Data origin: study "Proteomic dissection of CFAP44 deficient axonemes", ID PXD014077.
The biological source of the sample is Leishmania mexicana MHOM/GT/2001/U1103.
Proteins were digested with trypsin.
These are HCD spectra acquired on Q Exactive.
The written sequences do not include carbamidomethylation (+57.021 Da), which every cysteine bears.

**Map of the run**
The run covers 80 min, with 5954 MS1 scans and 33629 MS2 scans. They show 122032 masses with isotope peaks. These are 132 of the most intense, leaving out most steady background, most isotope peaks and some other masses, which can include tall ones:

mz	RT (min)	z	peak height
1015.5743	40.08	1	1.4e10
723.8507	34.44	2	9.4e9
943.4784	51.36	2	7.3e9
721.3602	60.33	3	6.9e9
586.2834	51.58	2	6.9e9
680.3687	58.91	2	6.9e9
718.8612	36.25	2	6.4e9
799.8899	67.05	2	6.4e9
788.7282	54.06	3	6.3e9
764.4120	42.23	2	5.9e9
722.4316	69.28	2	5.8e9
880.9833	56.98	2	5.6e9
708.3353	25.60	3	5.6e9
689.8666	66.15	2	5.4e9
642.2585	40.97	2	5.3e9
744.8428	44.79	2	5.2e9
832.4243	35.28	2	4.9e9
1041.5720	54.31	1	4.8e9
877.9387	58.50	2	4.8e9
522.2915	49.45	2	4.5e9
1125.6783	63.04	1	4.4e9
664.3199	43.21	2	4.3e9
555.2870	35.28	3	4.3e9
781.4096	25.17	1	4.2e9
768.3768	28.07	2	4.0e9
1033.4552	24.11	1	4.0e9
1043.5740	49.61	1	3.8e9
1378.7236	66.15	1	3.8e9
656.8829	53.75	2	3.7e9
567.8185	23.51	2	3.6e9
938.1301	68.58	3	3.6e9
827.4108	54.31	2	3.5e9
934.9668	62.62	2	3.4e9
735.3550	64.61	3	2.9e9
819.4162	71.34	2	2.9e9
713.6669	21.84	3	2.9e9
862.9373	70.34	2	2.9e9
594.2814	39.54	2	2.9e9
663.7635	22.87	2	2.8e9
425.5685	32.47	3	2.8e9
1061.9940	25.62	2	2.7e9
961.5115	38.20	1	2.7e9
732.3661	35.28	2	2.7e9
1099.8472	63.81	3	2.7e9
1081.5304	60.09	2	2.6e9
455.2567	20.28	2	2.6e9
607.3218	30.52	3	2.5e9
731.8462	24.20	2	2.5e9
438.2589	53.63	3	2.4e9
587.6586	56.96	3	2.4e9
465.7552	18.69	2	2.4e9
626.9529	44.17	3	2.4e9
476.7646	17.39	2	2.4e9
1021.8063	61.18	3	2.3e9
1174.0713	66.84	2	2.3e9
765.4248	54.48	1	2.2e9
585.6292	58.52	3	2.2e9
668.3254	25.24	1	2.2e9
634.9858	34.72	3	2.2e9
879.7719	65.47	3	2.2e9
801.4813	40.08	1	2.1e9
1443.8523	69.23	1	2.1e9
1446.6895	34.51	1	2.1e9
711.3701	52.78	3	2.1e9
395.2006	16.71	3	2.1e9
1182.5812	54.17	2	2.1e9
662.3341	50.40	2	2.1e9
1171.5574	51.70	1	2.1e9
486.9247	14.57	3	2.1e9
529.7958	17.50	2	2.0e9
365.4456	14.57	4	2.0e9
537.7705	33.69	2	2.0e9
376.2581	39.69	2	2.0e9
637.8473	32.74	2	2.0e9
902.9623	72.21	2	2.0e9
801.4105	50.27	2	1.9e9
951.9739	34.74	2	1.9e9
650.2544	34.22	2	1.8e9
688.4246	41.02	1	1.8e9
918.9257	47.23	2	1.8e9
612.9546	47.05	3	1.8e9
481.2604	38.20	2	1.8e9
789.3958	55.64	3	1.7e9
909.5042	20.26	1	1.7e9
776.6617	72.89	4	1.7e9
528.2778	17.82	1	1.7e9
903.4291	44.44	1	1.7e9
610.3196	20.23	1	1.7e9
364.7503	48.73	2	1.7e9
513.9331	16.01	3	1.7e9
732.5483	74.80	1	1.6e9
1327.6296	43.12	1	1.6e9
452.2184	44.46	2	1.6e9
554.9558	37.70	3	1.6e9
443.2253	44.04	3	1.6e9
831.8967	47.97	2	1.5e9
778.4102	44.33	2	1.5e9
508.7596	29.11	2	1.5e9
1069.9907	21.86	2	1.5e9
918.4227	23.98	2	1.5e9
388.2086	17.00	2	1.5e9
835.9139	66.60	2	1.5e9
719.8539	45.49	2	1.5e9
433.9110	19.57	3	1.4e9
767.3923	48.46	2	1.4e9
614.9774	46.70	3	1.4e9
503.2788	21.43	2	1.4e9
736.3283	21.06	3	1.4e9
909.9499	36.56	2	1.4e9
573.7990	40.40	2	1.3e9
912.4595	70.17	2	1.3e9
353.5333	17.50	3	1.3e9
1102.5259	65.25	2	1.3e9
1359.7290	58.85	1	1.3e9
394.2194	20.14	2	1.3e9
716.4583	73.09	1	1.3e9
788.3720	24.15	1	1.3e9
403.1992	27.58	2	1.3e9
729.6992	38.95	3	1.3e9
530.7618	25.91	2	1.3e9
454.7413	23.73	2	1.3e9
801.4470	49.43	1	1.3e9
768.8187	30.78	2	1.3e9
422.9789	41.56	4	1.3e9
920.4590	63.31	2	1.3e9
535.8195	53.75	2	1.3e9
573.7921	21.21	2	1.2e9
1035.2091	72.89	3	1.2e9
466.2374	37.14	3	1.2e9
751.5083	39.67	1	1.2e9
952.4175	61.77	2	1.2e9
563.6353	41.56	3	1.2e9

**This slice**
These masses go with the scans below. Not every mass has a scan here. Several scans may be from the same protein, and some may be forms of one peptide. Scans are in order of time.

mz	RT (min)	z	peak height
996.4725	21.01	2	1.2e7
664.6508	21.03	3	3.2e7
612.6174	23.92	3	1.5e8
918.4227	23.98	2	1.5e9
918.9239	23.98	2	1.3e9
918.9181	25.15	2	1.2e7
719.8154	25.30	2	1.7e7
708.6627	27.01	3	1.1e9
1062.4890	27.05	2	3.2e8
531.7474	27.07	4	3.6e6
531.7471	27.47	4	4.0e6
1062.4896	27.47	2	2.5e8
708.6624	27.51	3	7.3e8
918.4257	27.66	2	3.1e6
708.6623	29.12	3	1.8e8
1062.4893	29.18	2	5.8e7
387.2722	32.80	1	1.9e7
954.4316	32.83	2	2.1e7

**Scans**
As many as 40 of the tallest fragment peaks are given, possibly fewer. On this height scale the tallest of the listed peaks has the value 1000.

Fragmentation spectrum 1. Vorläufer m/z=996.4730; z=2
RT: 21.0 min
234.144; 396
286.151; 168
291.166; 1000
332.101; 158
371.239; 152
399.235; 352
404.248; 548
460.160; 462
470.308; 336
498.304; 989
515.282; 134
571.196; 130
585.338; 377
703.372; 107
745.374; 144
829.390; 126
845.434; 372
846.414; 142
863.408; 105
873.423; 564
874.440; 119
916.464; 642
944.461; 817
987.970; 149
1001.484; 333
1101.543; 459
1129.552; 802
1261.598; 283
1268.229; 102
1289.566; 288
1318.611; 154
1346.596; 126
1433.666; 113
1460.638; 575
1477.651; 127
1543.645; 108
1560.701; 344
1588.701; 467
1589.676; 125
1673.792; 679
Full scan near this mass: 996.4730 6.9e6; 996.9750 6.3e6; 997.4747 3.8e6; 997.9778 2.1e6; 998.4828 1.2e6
First choice: REIVSCQAGQCGNQIGSK
Probability: 99%
Source protein: Tubulin beta chain (LMXM_32_0794, E9B3R4)
Annotated peaks:
234.144; 396 y_2
286.151; 168 b_2
291.166; 1000 y_3
332.101; 158 int(CGN)
371.239; 152 a_3
399.235; 352 b_3
404.248; 548 y_4
460.160; 462 int(QCGN)
470.308; 336 a_4
498.304; 989 b_4
515.282; 134 y_5-17
571.196; 130 ?
585.338; 377 b_5
703.372; 107 y_7
745.374; 144 b_6
829.390; 126 ?
845.434; 372 a_7
846.414; 142 ?
863.408; 105 y_8
873.423; 564 b_7
874.440; 119 ?
916.464; 642 a_8
944.461; 817 b_8
987.970; 149 prec-17^2+
1001.484; 333 b_9
1101.543; 459 a_10
1129.552; 802 b_10
1261.598; 283 ?
1268.229; 102 ?
1289.566; 288 b_11
1318.611; 154 ?
1346.596; 126 b_12
1433.666; 113 ?
1460.638; 575 b_13
1477.651; 127 ?
1543.645; 108 ?
1560.701; 344 a_14
1588.701; 467 b_14
1589.676; 125 ?
1673.792; 679 ?

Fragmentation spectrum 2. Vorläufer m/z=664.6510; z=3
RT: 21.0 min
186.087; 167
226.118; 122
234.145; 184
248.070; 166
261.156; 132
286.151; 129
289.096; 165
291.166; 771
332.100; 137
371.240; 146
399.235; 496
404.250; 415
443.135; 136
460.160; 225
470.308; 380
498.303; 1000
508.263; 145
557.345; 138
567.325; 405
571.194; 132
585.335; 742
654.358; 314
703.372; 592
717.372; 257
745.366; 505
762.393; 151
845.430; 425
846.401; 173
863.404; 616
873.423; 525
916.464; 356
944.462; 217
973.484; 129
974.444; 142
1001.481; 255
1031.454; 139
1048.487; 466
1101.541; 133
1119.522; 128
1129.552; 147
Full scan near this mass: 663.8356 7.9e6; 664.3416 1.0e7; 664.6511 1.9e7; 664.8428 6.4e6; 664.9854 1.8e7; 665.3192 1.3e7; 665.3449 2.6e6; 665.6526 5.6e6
The same neutral mass as scan 1, at another charge and at about the same time. The peaks in common include scan 1's b_7, b_8, b_9, y_2, y_3, y_4, y_7 and y_8.
First choice: REIVSCQAGQCGNQIGSK
Probability: 99%
Source protein: Tubulin beta chain (LMXM_32_0794, E9B3R4)
Annotated peaks:
186.087; 167 int(GQ)
226.118; 122 ?
234.145; 184 y_2
248.070; 166 int(SC)
261.156; 132 ?
286.151; 129 b_2
289.096; 165 int(CQ)
291.166; 771 y_3
332.100; 137 int(CGN)
371.240; 146 a_3
399.235; 496 b_3
404.250; 415 y_4
443.135; 136 ?
460.160; 225 int(QCGN)
470.308; 380 a_4
498.303; 1000 b_4
508.263; 145 ?
557.345; 138 a_5
567.325; 405 b_5-18
571.194; 132 ?
585.335; 742 b_5
654.358; 314 ?
703.372; 592 y_7
717.372; 257 a_6
745.366; 505 b_6
762.393; 151 ?
845.430; 425 a_7
846.401; 173 ?
863.404; 616 y_8
873.423; 525 b_7
916.464; 356 a_8
944.462; 217 b_8
973.484; 129 a_9
974.444; 142 y_9-17
1001.481; 255 b_9
1031.454; 139 y_10-17
1048.487; 466 y_10
1101.541; 133 ?
1119.522; 128 y_11
1129.552; 147 ?

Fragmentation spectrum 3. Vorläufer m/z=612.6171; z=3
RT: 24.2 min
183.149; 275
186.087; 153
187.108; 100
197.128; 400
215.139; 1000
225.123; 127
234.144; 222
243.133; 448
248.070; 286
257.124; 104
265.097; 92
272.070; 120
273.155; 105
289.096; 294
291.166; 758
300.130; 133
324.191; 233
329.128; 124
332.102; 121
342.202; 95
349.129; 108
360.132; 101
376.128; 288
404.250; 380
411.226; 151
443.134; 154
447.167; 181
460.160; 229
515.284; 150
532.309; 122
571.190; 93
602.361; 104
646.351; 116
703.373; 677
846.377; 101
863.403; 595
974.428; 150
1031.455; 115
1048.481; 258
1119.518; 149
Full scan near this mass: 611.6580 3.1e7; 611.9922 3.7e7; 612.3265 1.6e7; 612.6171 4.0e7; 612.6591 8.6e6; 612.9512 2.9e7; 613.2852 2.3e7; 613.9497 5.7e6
Against scan 2, the neutral mass is about 156.10 Da lighter. Shared peaks include that scan's y_2, y_3, y_4, y_7, y_8, y_10 and y_11. Shifted by that mass: that scan's b_3 to 243.133 (b_2 here), b_4 to 342.202 (b_3 here).
First choice: EIVSCQAGQCGNQIGSK
Probability: 99%
Source protein: Tubulin beta chain (LMXM_32_0794, E9B3R4)
Annotated peaks:
183.149; 275 ?
186.087; 153 int(GQ)
187.108; 100 int(VS)
197.128; 400 ?
215.139; 1000 a_2
225.123; 127 b_2-18
234.144; 222 y_2
243.133; 448 b_2
248.070; 286 int(SC)
257.124; 104 int(QAG)
265.097; 92 ?
272.070; 120 ?
273.155; 105 y_3-18
289.096; 294 int(CQ)
291.166; 758 y_3
300.130; 133 int(GNQ)
324.191; 233 b_3-18
329.128; 124 ?
332.102; 121 int(CGN)
342.202; 95 b_3
349.129; 108 ?
360.132; 101 int(CQA)
376.128; 288 int(SCQ)
404.250; 380 y_4
411.226; 151 b_4-18
443.134; 154 ?
447.167; 181 int(SCQA)
460.160; 229 int(QCGN)
515.284; 150 y_5-17
532.309; 122 y_5
571.190; 93 ?
602.361; 104 ?
646.351; 116 y_6
703.373; 677 y_7
846.377; 101 y_8-17
863.403; 595 y_8
974.428; 150 y_9-17
1031.455; 115 y_10-17
1048.481; 258 y_10
1119.518; 149 y_11

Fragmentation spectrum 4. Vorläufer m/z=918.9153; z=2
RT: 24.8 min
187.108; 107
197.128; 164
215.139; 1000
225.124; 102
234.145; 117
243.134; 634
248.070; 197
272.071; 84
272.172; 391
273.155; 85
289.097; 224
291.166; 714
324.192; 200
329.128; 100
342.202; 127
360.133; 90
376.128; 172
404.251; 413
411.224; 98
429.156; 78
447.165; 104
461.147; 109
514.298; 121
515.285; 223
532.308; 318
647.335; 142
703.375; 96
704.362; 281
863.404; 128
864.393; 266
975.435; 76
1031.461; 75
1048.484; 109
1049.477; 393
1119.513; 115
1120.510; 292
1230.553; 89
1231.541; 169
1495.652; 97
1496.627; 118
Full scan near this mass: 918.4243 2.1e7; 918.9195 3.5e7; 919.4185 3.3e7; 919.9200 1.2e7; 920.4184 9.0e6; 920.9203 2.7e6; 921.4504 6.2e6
Compared with scan 3, this peptide measures about 0.99 Da heavier. Recurring here: scan 3's b_2, b_3, y_2, y_3, y_4 and y_5. Moved by the same mass: scan 3's y_6 to 647.335, y_7 to 704.362, y_8 to 864.393, y_10 to 1049.477, y_11 to 1120.510.
First choice: EIVSCQAGQCGN[Deamidated]QIGSK
Probability: 98%
Source protein: Tubulin beta chain (LMXM_32_0794, E9B3R4)
Annotated peaks:
187.108; 107 int(VS)
197.128; 164 ?
215.139; 1000 a_2
225.124; 102 b_2-18
234.145; 117 y_2
243.134; 634 b_2
248.070; 197 int(SC)
272.071; 84 ?
272.172; 391 ?
273.155; 85 y_3-18
289.097; 224 int(CQ)
291.166; 714 y_3
324.192; 200 b_3-18
329.128; 100 ?
342.202; 127 b_3
360.133; 90 int(CQA)
376.128; 172 int(SCQ)
404.251; 413 y_4
411.224; 98 b_4-18
429.156; 78 ?
447.165; 104 int(SCQA)
461.147; 109 int(QCGN[Deamidated])
514.298; 121 y_5-18
515.285; 223 y_5-17
532.308; 318 y_5
647.335; 142 y_6
703.375; 96 ?
704.362; 281 y_7
863.404; 128 ?
864.393; 266 y_8
975.435; 76 ?
1031.461; 75 y_10-18
1048.484; 109 ?
1049.477; 393 y_10
1119.513; 115 ?
1120.510; 292 y_11
1230.553; 89 y_12-18
1231.541; 169 y_12-17
1495.652; 97 ?
1496.627; 118 ?

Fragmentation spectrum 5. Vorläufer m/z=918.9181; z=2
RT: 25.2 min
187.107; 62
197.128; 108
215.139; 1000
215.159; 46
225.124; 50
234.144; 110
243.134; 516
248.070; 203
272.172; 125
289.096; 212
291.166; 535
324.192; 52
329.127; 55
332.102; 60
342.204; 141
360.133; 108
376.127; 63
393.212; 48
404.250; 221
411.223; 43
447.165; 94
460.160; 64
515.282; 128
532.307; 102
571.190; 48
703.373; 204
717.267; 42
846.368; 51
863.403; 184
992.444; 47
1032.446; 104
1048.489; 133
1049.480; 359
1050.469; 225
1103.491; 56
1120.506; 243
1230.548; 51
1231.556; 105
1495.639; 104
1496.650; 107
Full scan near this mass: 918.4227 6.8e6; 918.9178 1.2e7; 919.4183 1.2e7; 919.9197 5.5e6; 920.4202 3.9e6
Same precursor as scan 4 and at about the same time. A modification may sit on another residue here, which would move the fragments between the two sites. Recurring here: scan 4's b_2, b_3, y_2, y_3, y_4, y_5 and y_11.
First choice: EIVSCQAGQ[Deamidated]CGNQIGSK
Probability: 98%
Source protein: Tubulin beta chain (LMXM_32_0794, E9B3R4)
Annotated peaks:
187.107; 62 int(VS)
197.128; 108 ?
215.139; 1000 a_2
215.159; 46 ?
225.124; 50 b_2-18
234.144; 110 y_2
243.134; 516 b_2
248.070; 203 int(SC)
272.172; 125 ?
289.096; 212 int(CQ)
291.166; 535 y_3
324.192; 52 b_3-18
329.127; 55 ?
332.102; 60 int(CGN)
342.204; 141 b_3
360.133; 108 int(CQA)
376.127; 63 int(SCQ)
393.212; 48 ?
404.250; 221 y_4
411.223; 43 b_4-18
447.165; 94 int(SCQA)
460.160; 64 int(CGNQ)
515.282; 128 y_5-17
532.307; 102 y_5
571.190; 48 ?
703.373; 204 y_7
717.267; 42 ?
846.368; 51 y_8-17
863.403; 184 y_8
992.444; 47 y_9
1032.446; 104 y_10-17
1048.489; 133 ?
1049.480; 359 ?
1050.469; 225 ?
1103.491; 56 ?
1120.506; 243 y_11
1230.548; 51 y_12-18
1231.556; 105 ?
1495.639; 104 y_14
1496.650; 107 y_14 isotope

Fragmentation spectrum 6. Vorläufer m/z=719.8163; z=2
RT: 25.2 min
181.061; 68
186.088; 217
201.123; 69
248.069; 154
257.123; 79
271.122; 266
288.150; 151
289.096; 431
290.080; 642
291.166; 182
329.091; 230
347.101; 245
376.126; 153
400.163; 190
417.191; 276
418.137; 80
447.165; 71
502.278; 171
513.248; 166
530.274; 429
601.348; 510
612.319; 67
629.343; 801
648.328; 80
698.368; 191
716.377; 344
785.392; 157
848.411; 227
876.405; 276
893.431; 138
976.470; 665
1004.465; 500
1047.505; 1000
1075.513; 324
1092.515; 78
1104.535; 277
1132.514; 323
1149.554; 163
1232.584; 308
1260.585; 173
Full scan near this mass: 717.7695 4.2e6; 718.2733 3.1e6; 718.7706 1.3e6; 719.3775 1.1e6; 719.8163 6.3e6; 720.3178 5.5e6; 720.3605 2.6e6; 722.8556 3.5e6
First choice: MREIVSCQAGQC
Probability: 99%
Source protein: Tubulin beta chain (LMXM_32_0794, E9B3R4)
Annotated peaks:
181.061; 68 ?
186.088; 217 int(GQ)
201.123; 69 ?
248.069; 154 int(SC)
257.123; 79 int(QAG)
271.122; 266 b_2-17
288.150; 151 b_2
289.096; 431 y_2-18
290.080; 642 y_2-17
291.166; 182 ?
329.091; 230 ?
347.101; 245 y_3-17
376.126; 153 int(SCQ)
400.163; 190 b_3-17
417.191; 276 b_3
418.137; 80 y_4-17
447.165; 71 int(SCQA)
502.278; 171 a_4
513.248; 166 b_4-17
530.274; 429 b_4
601.348; 510 a_5
612.319; 67 b_5-17
629.343; 801 b_5
648.328; 80 ?
698.368; 191 b_6-18
716.377; 344 b_6
785.392; 157 ?
848.411; 227 a_7
876.405; 276 b_7
893.431; 138 ?
976.470; 665 a_8
1004.465; 500 b_8
1047.505; 1000 a_9
1075.513; 324 b_9
1092.515; 78 ?
1104.535; 277 a_10
1132.514; 323 b_10
1149.554; 163 ?
1232.584; 308 a_11
1260.585; 173 b_11

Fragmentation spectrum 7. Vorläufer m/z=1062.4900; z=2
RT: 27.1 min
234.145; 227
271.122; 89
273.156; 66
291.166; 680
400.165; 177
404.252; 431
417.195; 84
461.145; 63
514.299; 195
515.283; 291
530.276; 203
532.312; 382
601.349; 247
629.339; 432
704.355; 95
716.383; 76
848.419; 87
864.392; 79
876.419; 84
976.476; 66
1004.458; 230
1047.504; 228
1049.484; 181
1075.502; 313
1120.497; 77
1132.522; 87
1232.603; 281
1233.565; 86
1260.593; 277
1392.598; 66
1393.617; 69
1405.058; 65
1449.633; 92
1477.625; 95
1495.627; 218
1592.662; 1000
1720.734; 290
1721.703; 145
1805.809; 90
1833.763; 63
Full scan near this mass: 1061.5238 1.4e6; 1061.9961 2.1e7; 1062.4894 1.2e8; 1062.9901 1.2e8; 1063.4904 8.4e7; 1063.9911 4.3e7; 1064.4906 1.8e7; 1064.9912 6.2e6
Against scan 5, the neutral mass is about 287.14 Da heavier. Shared peaks include scan 5's y_2, y_3, y_4, y_5, y_11 and y_14. Moved by the same mass: that scan's b_2 to 530.276 (b_4 here), b_3 to 629.339 (b_5 here).
First choice: MREIVSCQAGQCGN[Deamidated]QIGSK
Probability: 99%
Source protein: Tubulin beta chain (LMXM_32_0794, E9B3R4)
Annotated peaks:
234.145; 227 y_2
271.122; 89 b_2-17
273.156; 66 y_3-18
291.166; 680 y_3
400.165; 177 b_3-17
404.252; 431 y_4
417.195; 84 b_3
461.145; 63 int(QCGN[Deamidated])
514.299; 195 y_5-18
515.283; 291 y_5-17
530.276; 203 b_4
532.312; 382 y_5
601.349; 247 a_5
629.339; 432 b_5
704.355; 95 y_7
716.383; 76 b_6
848.419; 87 ?
864.392; 79 y_8
876.419; 84 b_7
976.476; 66 a_8
1004.458; 230 b_8
1047.504; 228 a_9
1049.484; 181 y_10
1075.502; 313 b_9
1120.497; 77 y_11
1132.522; 87 b_10
1232.603; 281 ?
1233.565; 86 ?
1260.593; 277 b_11
1392.598; 66 ?
1393.617; 69 ?
1405.058; 65 ?
1449.633; 92 a_13
1477.625; 95 b_13
1495.627; 218 y_14
1592.662; 1000 b_14
1720.734; 290 b_15
1721.703; 145 ?
1805.809; 90 ?
1833.763; 63 ?

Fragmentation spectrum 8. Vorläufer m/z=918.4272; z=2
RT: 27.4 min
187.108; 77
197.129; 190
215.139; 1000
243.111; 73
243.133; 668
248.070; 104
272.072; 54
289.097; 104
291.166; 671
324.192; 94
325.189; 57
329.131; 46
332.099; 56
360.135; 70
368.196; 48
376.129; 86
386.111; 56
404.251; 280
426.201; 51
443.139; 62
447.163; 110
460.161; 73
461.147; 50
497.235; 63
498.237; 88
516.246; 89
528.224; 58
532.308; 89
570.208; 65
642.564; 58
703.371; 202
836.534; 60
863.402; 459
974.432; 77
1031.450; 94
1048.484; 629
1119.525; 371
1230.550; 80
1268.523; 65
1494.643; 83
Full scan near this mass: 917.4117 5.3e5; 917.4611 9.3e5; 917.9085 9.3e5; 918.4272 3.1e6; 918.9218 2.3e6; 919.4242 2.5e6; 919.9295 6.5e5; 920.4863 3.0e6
Same neutral mass as scan 3, at another charge, but 3 min later. The peaks in common include scan 3's b_2, y_3, y_4, y_5, y_7, y_8, y_10 and y_11.
First choice: EIVSCQAGQCGNQIGSK
Probability: 99%
Source protein: Tubulin beta chain (LMXM_32_0794, E9B3R4)
Annotated peaks:
187.108; 77 int(VS)
197.129; 190 ?
215.139; 1000 a_2
243.111; 73 int(NQ)
243.133; 668 b_2
248.070; 104 int(SC)
272.072; 54 ?
289.097; 104 int(CQ)
291.166; 671 y_3
324.192; 94 b_3-18
325.189; 57 ?
329.131; 46 ?
332.099; 56 ?
360.135; 70 int(CQA)
368.196; 48 ?
376.129; 86 int(SCQ)
386.111; 56 ?
404.251; 280 y_4
426.201; 51 ?
443.139; 62 ?
447.163; 110 int(SCQA)
460.161; 73 int(QCGN)
461.147; 50 ?
497.235; 63 ?
498.237; 88 ?
516.246; 89 ?
528.224; 58 ?
532.308; 89 y_5
570.208; 65 ?
642.564; 58 ?
703.371; 202 y_7
836.534; 60 ?
863.402; 459 y_8
974.432; 77 y_9-17
1031.450; 94 y_10-17
1048.484; 629 y_10
1119.525; 371 y_11
1230.550; 80 y_12-17
1268.523; 65 ?
1494.643; 83 y_14

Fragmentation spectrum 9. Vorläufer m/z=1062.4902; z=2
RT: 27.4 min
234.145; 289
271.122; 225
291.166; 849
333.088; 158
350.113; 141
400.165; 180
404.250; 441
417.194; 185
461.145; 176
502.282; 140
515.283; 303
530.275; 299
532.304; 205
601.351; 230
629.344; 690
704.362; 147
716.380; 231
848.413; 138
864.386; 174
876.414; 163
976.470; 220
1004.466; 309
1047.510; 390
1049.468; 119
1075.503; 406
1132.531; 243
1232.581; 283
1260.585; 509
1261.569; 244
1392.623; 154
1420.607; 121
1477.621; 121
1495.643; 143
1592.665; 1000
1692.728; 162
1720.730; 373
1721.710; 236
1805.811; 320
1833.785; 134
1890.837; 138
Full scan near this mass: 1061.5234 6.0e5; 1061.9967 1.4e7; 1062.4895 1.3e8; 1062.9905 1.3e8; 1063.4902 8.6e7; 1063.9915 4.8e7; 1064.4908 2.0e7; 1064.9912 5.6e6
Same precursor as scan 7 and at about the same time. The peaks in common include scan 7's y_2, y_3, y_4, y_5, y_7, y_8, y_10 and y_14.
First choice: MREIVSCQAGQCGN[Deamidated]QIGSK
Probability: 99%
Source protein: Tubulin beta chain (LMXM_32_0794, E9B3R4)
Annotated peaks:
234.145; 289 y_2
271.122; 225 b_2-17
291.166; 849 y_3
333.088; 158 int(CGN[Deamidated])
350.113; 141 ?
400.165; 180 b_3-17
404.250; 441 y_4
417.194; 185 b_3
461.145; 176 int(QCGN[Deamidated])
502.282; 140 a_4
515.283; 303 y_5-17
530.275; 299 b_4
532.304; 205 y_5
601.351; 230 a_5
629.344; 690 b_5
704.362; 147 y_7
716.380; 231 b_6
848.413; 138 a_7
864.386; 174 y_8
876.414; 163 b_7
976.470; 220 a_8
1004.466; 309 b_8
1047.510; 390 a_9
1049.468; 119 y_10
1075.503; 406 b_9
1132.531; 243 b_10
1232.581; 283 a_11
1260.585; 509 b_11
1261.569; 244 ?
1392.623; 154 a_12
1420.607; 121 b_12
1477.621; 121 b_13
1495.643; 143 y_14
1592.665; 1000 b_14
1692.728; 162 a_15
1720.730; 373 b_15
1721.710; 236 ?
1805.811; 320 a_16
1833.785; 134 b_16
1890.837; 138 b_17

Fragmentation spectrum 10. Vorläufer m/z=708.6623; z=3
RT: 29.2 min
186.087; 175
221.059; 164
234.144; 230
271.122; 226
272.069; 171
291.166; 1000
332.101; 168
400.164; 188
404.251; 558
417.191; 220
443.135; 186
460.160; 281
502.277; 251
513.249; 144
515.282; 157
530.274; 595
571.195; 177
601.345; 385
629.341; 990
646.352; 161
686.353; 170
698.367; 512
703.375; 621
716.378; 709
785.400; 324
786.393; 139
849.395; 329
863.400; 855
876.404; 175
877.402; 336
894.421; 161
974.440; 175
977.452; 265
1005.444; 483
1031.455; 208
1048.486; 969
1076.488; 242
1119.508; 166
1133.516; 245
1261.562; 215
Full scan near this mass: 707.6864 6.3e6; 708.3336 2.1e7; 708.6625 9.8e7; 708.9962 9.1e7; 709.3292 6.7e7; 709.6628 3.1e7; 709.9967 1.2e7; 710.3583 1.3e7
The same neutral mass as scan 7, in a different charge state, but 2 min later. A modification may sit on another residue here, which would move the fragments between the two sites. The peaks in common include scan 7's b_3, b_4, b_5, b_6, b_7, y_2, y_3 and y_4.
First choice: MREIVSCQ[Deamidated]AGQCGNQIGSK
Probability: 99%
Source protein: Tubulin beta chain (LMXM_32_0794, E9B3R4)
Annotated peaks:
186.087; 175 int(GQ)
221.059; 164 ?
234.144; 230 y_2
271.122; 226 b_2-17
272.069; 171 ?
291.166; 1000 y_3
332.101; 168 int(CGN)
400.164; 188 b_3-17
404.251; 558 y_4
417.191; 220 b_3
443.135; 186 ?
460.160; 281 int(QCGN)
502.277; 251 a_4
513.249; 144 b_4-17
515.282; 157 y_5-17
530.274; 595 b_4
571.195; 177 ?
601.345; 385 a_5
629.341; 990 b_5
646.352; 161 y_6
686.353; 170 y_7-17
698.367; 512 b_6-18
703.375; 621 y_7
716.378; 709 b_6
785.400; 324 ?
786.393; 139 ?
849.395; 329 ?
863.400; 855 y_8
876.404; 175 b_7
877.402; 336 ?
894.421; 161 ?
974.440; 175 y_9-17
977.452; 265 a_8
1005.444; 483 b_8
1031.455; 208 y_10-17
1048.486; 969 y_10
1076.488; 242 b_9
1119.508; 166 y_11
1133.516; 245 b_10
1261.562; 215 b_11

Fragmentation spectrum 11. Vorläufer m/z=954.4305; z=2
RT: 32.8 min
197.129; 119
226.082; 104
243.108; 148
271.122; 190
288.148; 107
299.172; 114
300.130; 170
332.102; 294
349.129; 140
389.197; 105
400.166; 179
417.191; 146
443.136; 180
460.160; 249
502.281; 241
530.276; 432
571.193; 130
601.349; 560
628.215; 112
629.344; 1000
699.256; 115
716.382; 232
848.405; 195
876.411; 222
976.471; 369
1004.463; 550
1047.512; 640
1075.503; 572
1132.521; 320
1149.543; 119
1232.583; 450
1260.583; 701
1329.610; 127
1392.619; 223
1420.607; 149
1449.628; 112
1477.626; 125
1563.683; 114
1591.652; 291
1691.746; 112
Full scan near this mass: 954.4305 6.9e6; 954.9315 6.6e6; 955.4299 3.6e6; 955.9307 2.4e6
Relative to scan 6, the neutral mass is about 469.23 Da heavier. The peaks in common include scan 6's b_4, b_5, b_6, b_7, b_8, b_9, b_10 and b_11.
First choice: MREIVSCQAGQCGNQIG
Probability: 99%
Source protein: Tubulin beta chain (LMXM_32_0794, E9B3R4)
Annotated peaks:
197.129; 119 ?
226.082; 104 ?
243.108; 148 int(NQ)
271.122; 190 b_2-17
288.148; 107 b_2
299.172; 114 y_3-18
300.130; 170 int(GNQ)
332.102; 294 int(CGN)
349.129; 140 ?
389.197; 105 a_3
400.166; 179 b_3-17
417.191; 146 b_3
443.136; 180 ?
460.160; 249 int(QCGN)
502.281; 241 a_4
530.276; 432 b_4
571.193; 130 ?
601.349; 560 a_5
628.215; 112 ?
629.344; 1000 b_5
699.256; 115 ?
716.382; 232 b_6
848.405; 195 a_7
876.411; 222 b_7
976.471; 369 a_8
1004.463; 550 b_8
1047.512; 640 a_9
1075.503; 572 b_9
1132.521; 320 b_10
1149.543; 119 ?
1232.583; 450 a_11
1260.583; 701 b_11
1329.610; 127 ?
1392.619; 223 a_12
1420.607; 149 b_12
1449.628; 112 ?
1477.626; 125 b_13
1563.683; 114 ?
1591.652; 291 ?
1691.746; 112 ?

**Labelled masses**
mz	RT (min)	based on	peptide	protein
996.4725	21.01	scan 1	REIVSCQAGQCGNQIGSK	Tubulin beta chain (E9B3R4)
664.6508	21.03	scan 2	REIVSCQAGQCGNQIGSK	Tubulin beta chain (E9B3R4)
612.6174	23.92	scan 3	EIVSCQAGQCGNQIGSK	Tubulin beta chain (E9B3R4)
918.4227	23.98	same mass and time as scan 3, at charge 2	EIVSCQAGQCGNQIGSK	Tubulin beta chain (E9B3R4)
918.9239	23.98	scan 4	EIVSCQAGQCGN[Deamidated]QIGSK	Tubulin beta chain (E9B3R4)
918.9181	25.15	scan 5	EIVSCQAGQ[Deamidated]CGNQIGSK	Tubulin beta chain (E9B3R4)
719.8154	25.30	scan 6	MREIVSCQAGQC	Tubulin beta chain (E9B3R4)
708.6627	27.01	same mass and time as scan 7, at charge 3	MREIVSCQAGQCGN[Deamidated]QIGSK	Tubulin beta chain (E9B3R4)
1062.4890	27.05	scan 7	MREIVSCQAGQCGN[Deamidated]QIGSK	Tubulin beta chain (E9B3R4)
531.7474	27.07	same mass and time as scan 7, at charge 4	MREIVSCQAGQCGN[Deamidated]QIGSK	Tubulin beta chain (E9B3R4)
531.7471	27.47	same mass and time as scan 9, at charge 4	MREIVSCQAGQCGN[Deamidated]QIGSK	Tubulin beta chain (E9B3R4)
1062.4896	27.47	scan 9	MREIVSCQAGQCGN[Deamidated]QIGSK	Tubulin beta chain (E9B3R4)
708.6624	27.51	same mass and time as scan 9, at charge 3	MREIVSCQAGQCGN[Deamidated]QIGSK	Tubulin beta chain (E9B3R4)
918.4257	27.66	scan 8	EIVSCQAGQCGNQIGSK	Tubulin beta chain (E9B3R4)
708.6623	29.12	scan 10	MREIVSCQ[Deamidated]AGQCGNQIGSK	Tubulin beta chain (E9B3R4)
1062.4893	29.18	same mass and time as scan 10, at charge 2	MREIVSCQ[Deamidated]AGQCGNQIGSK	Tubulin beta chain (E9B3R4)
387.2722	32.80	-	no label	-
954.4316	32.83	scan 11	MREIVSCQAGQCGNQIG	Tubulin beta chain (E9B3R4)

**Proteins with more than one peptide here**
- Scans 1, 2, 3, 4, 5, 6, 7, 8, 9, 10 and 11: 5 peptides of Tubulin beta chain (LMXM_32_0794, E9B3R4). These scans cover residues 51-69 of its 493 residues.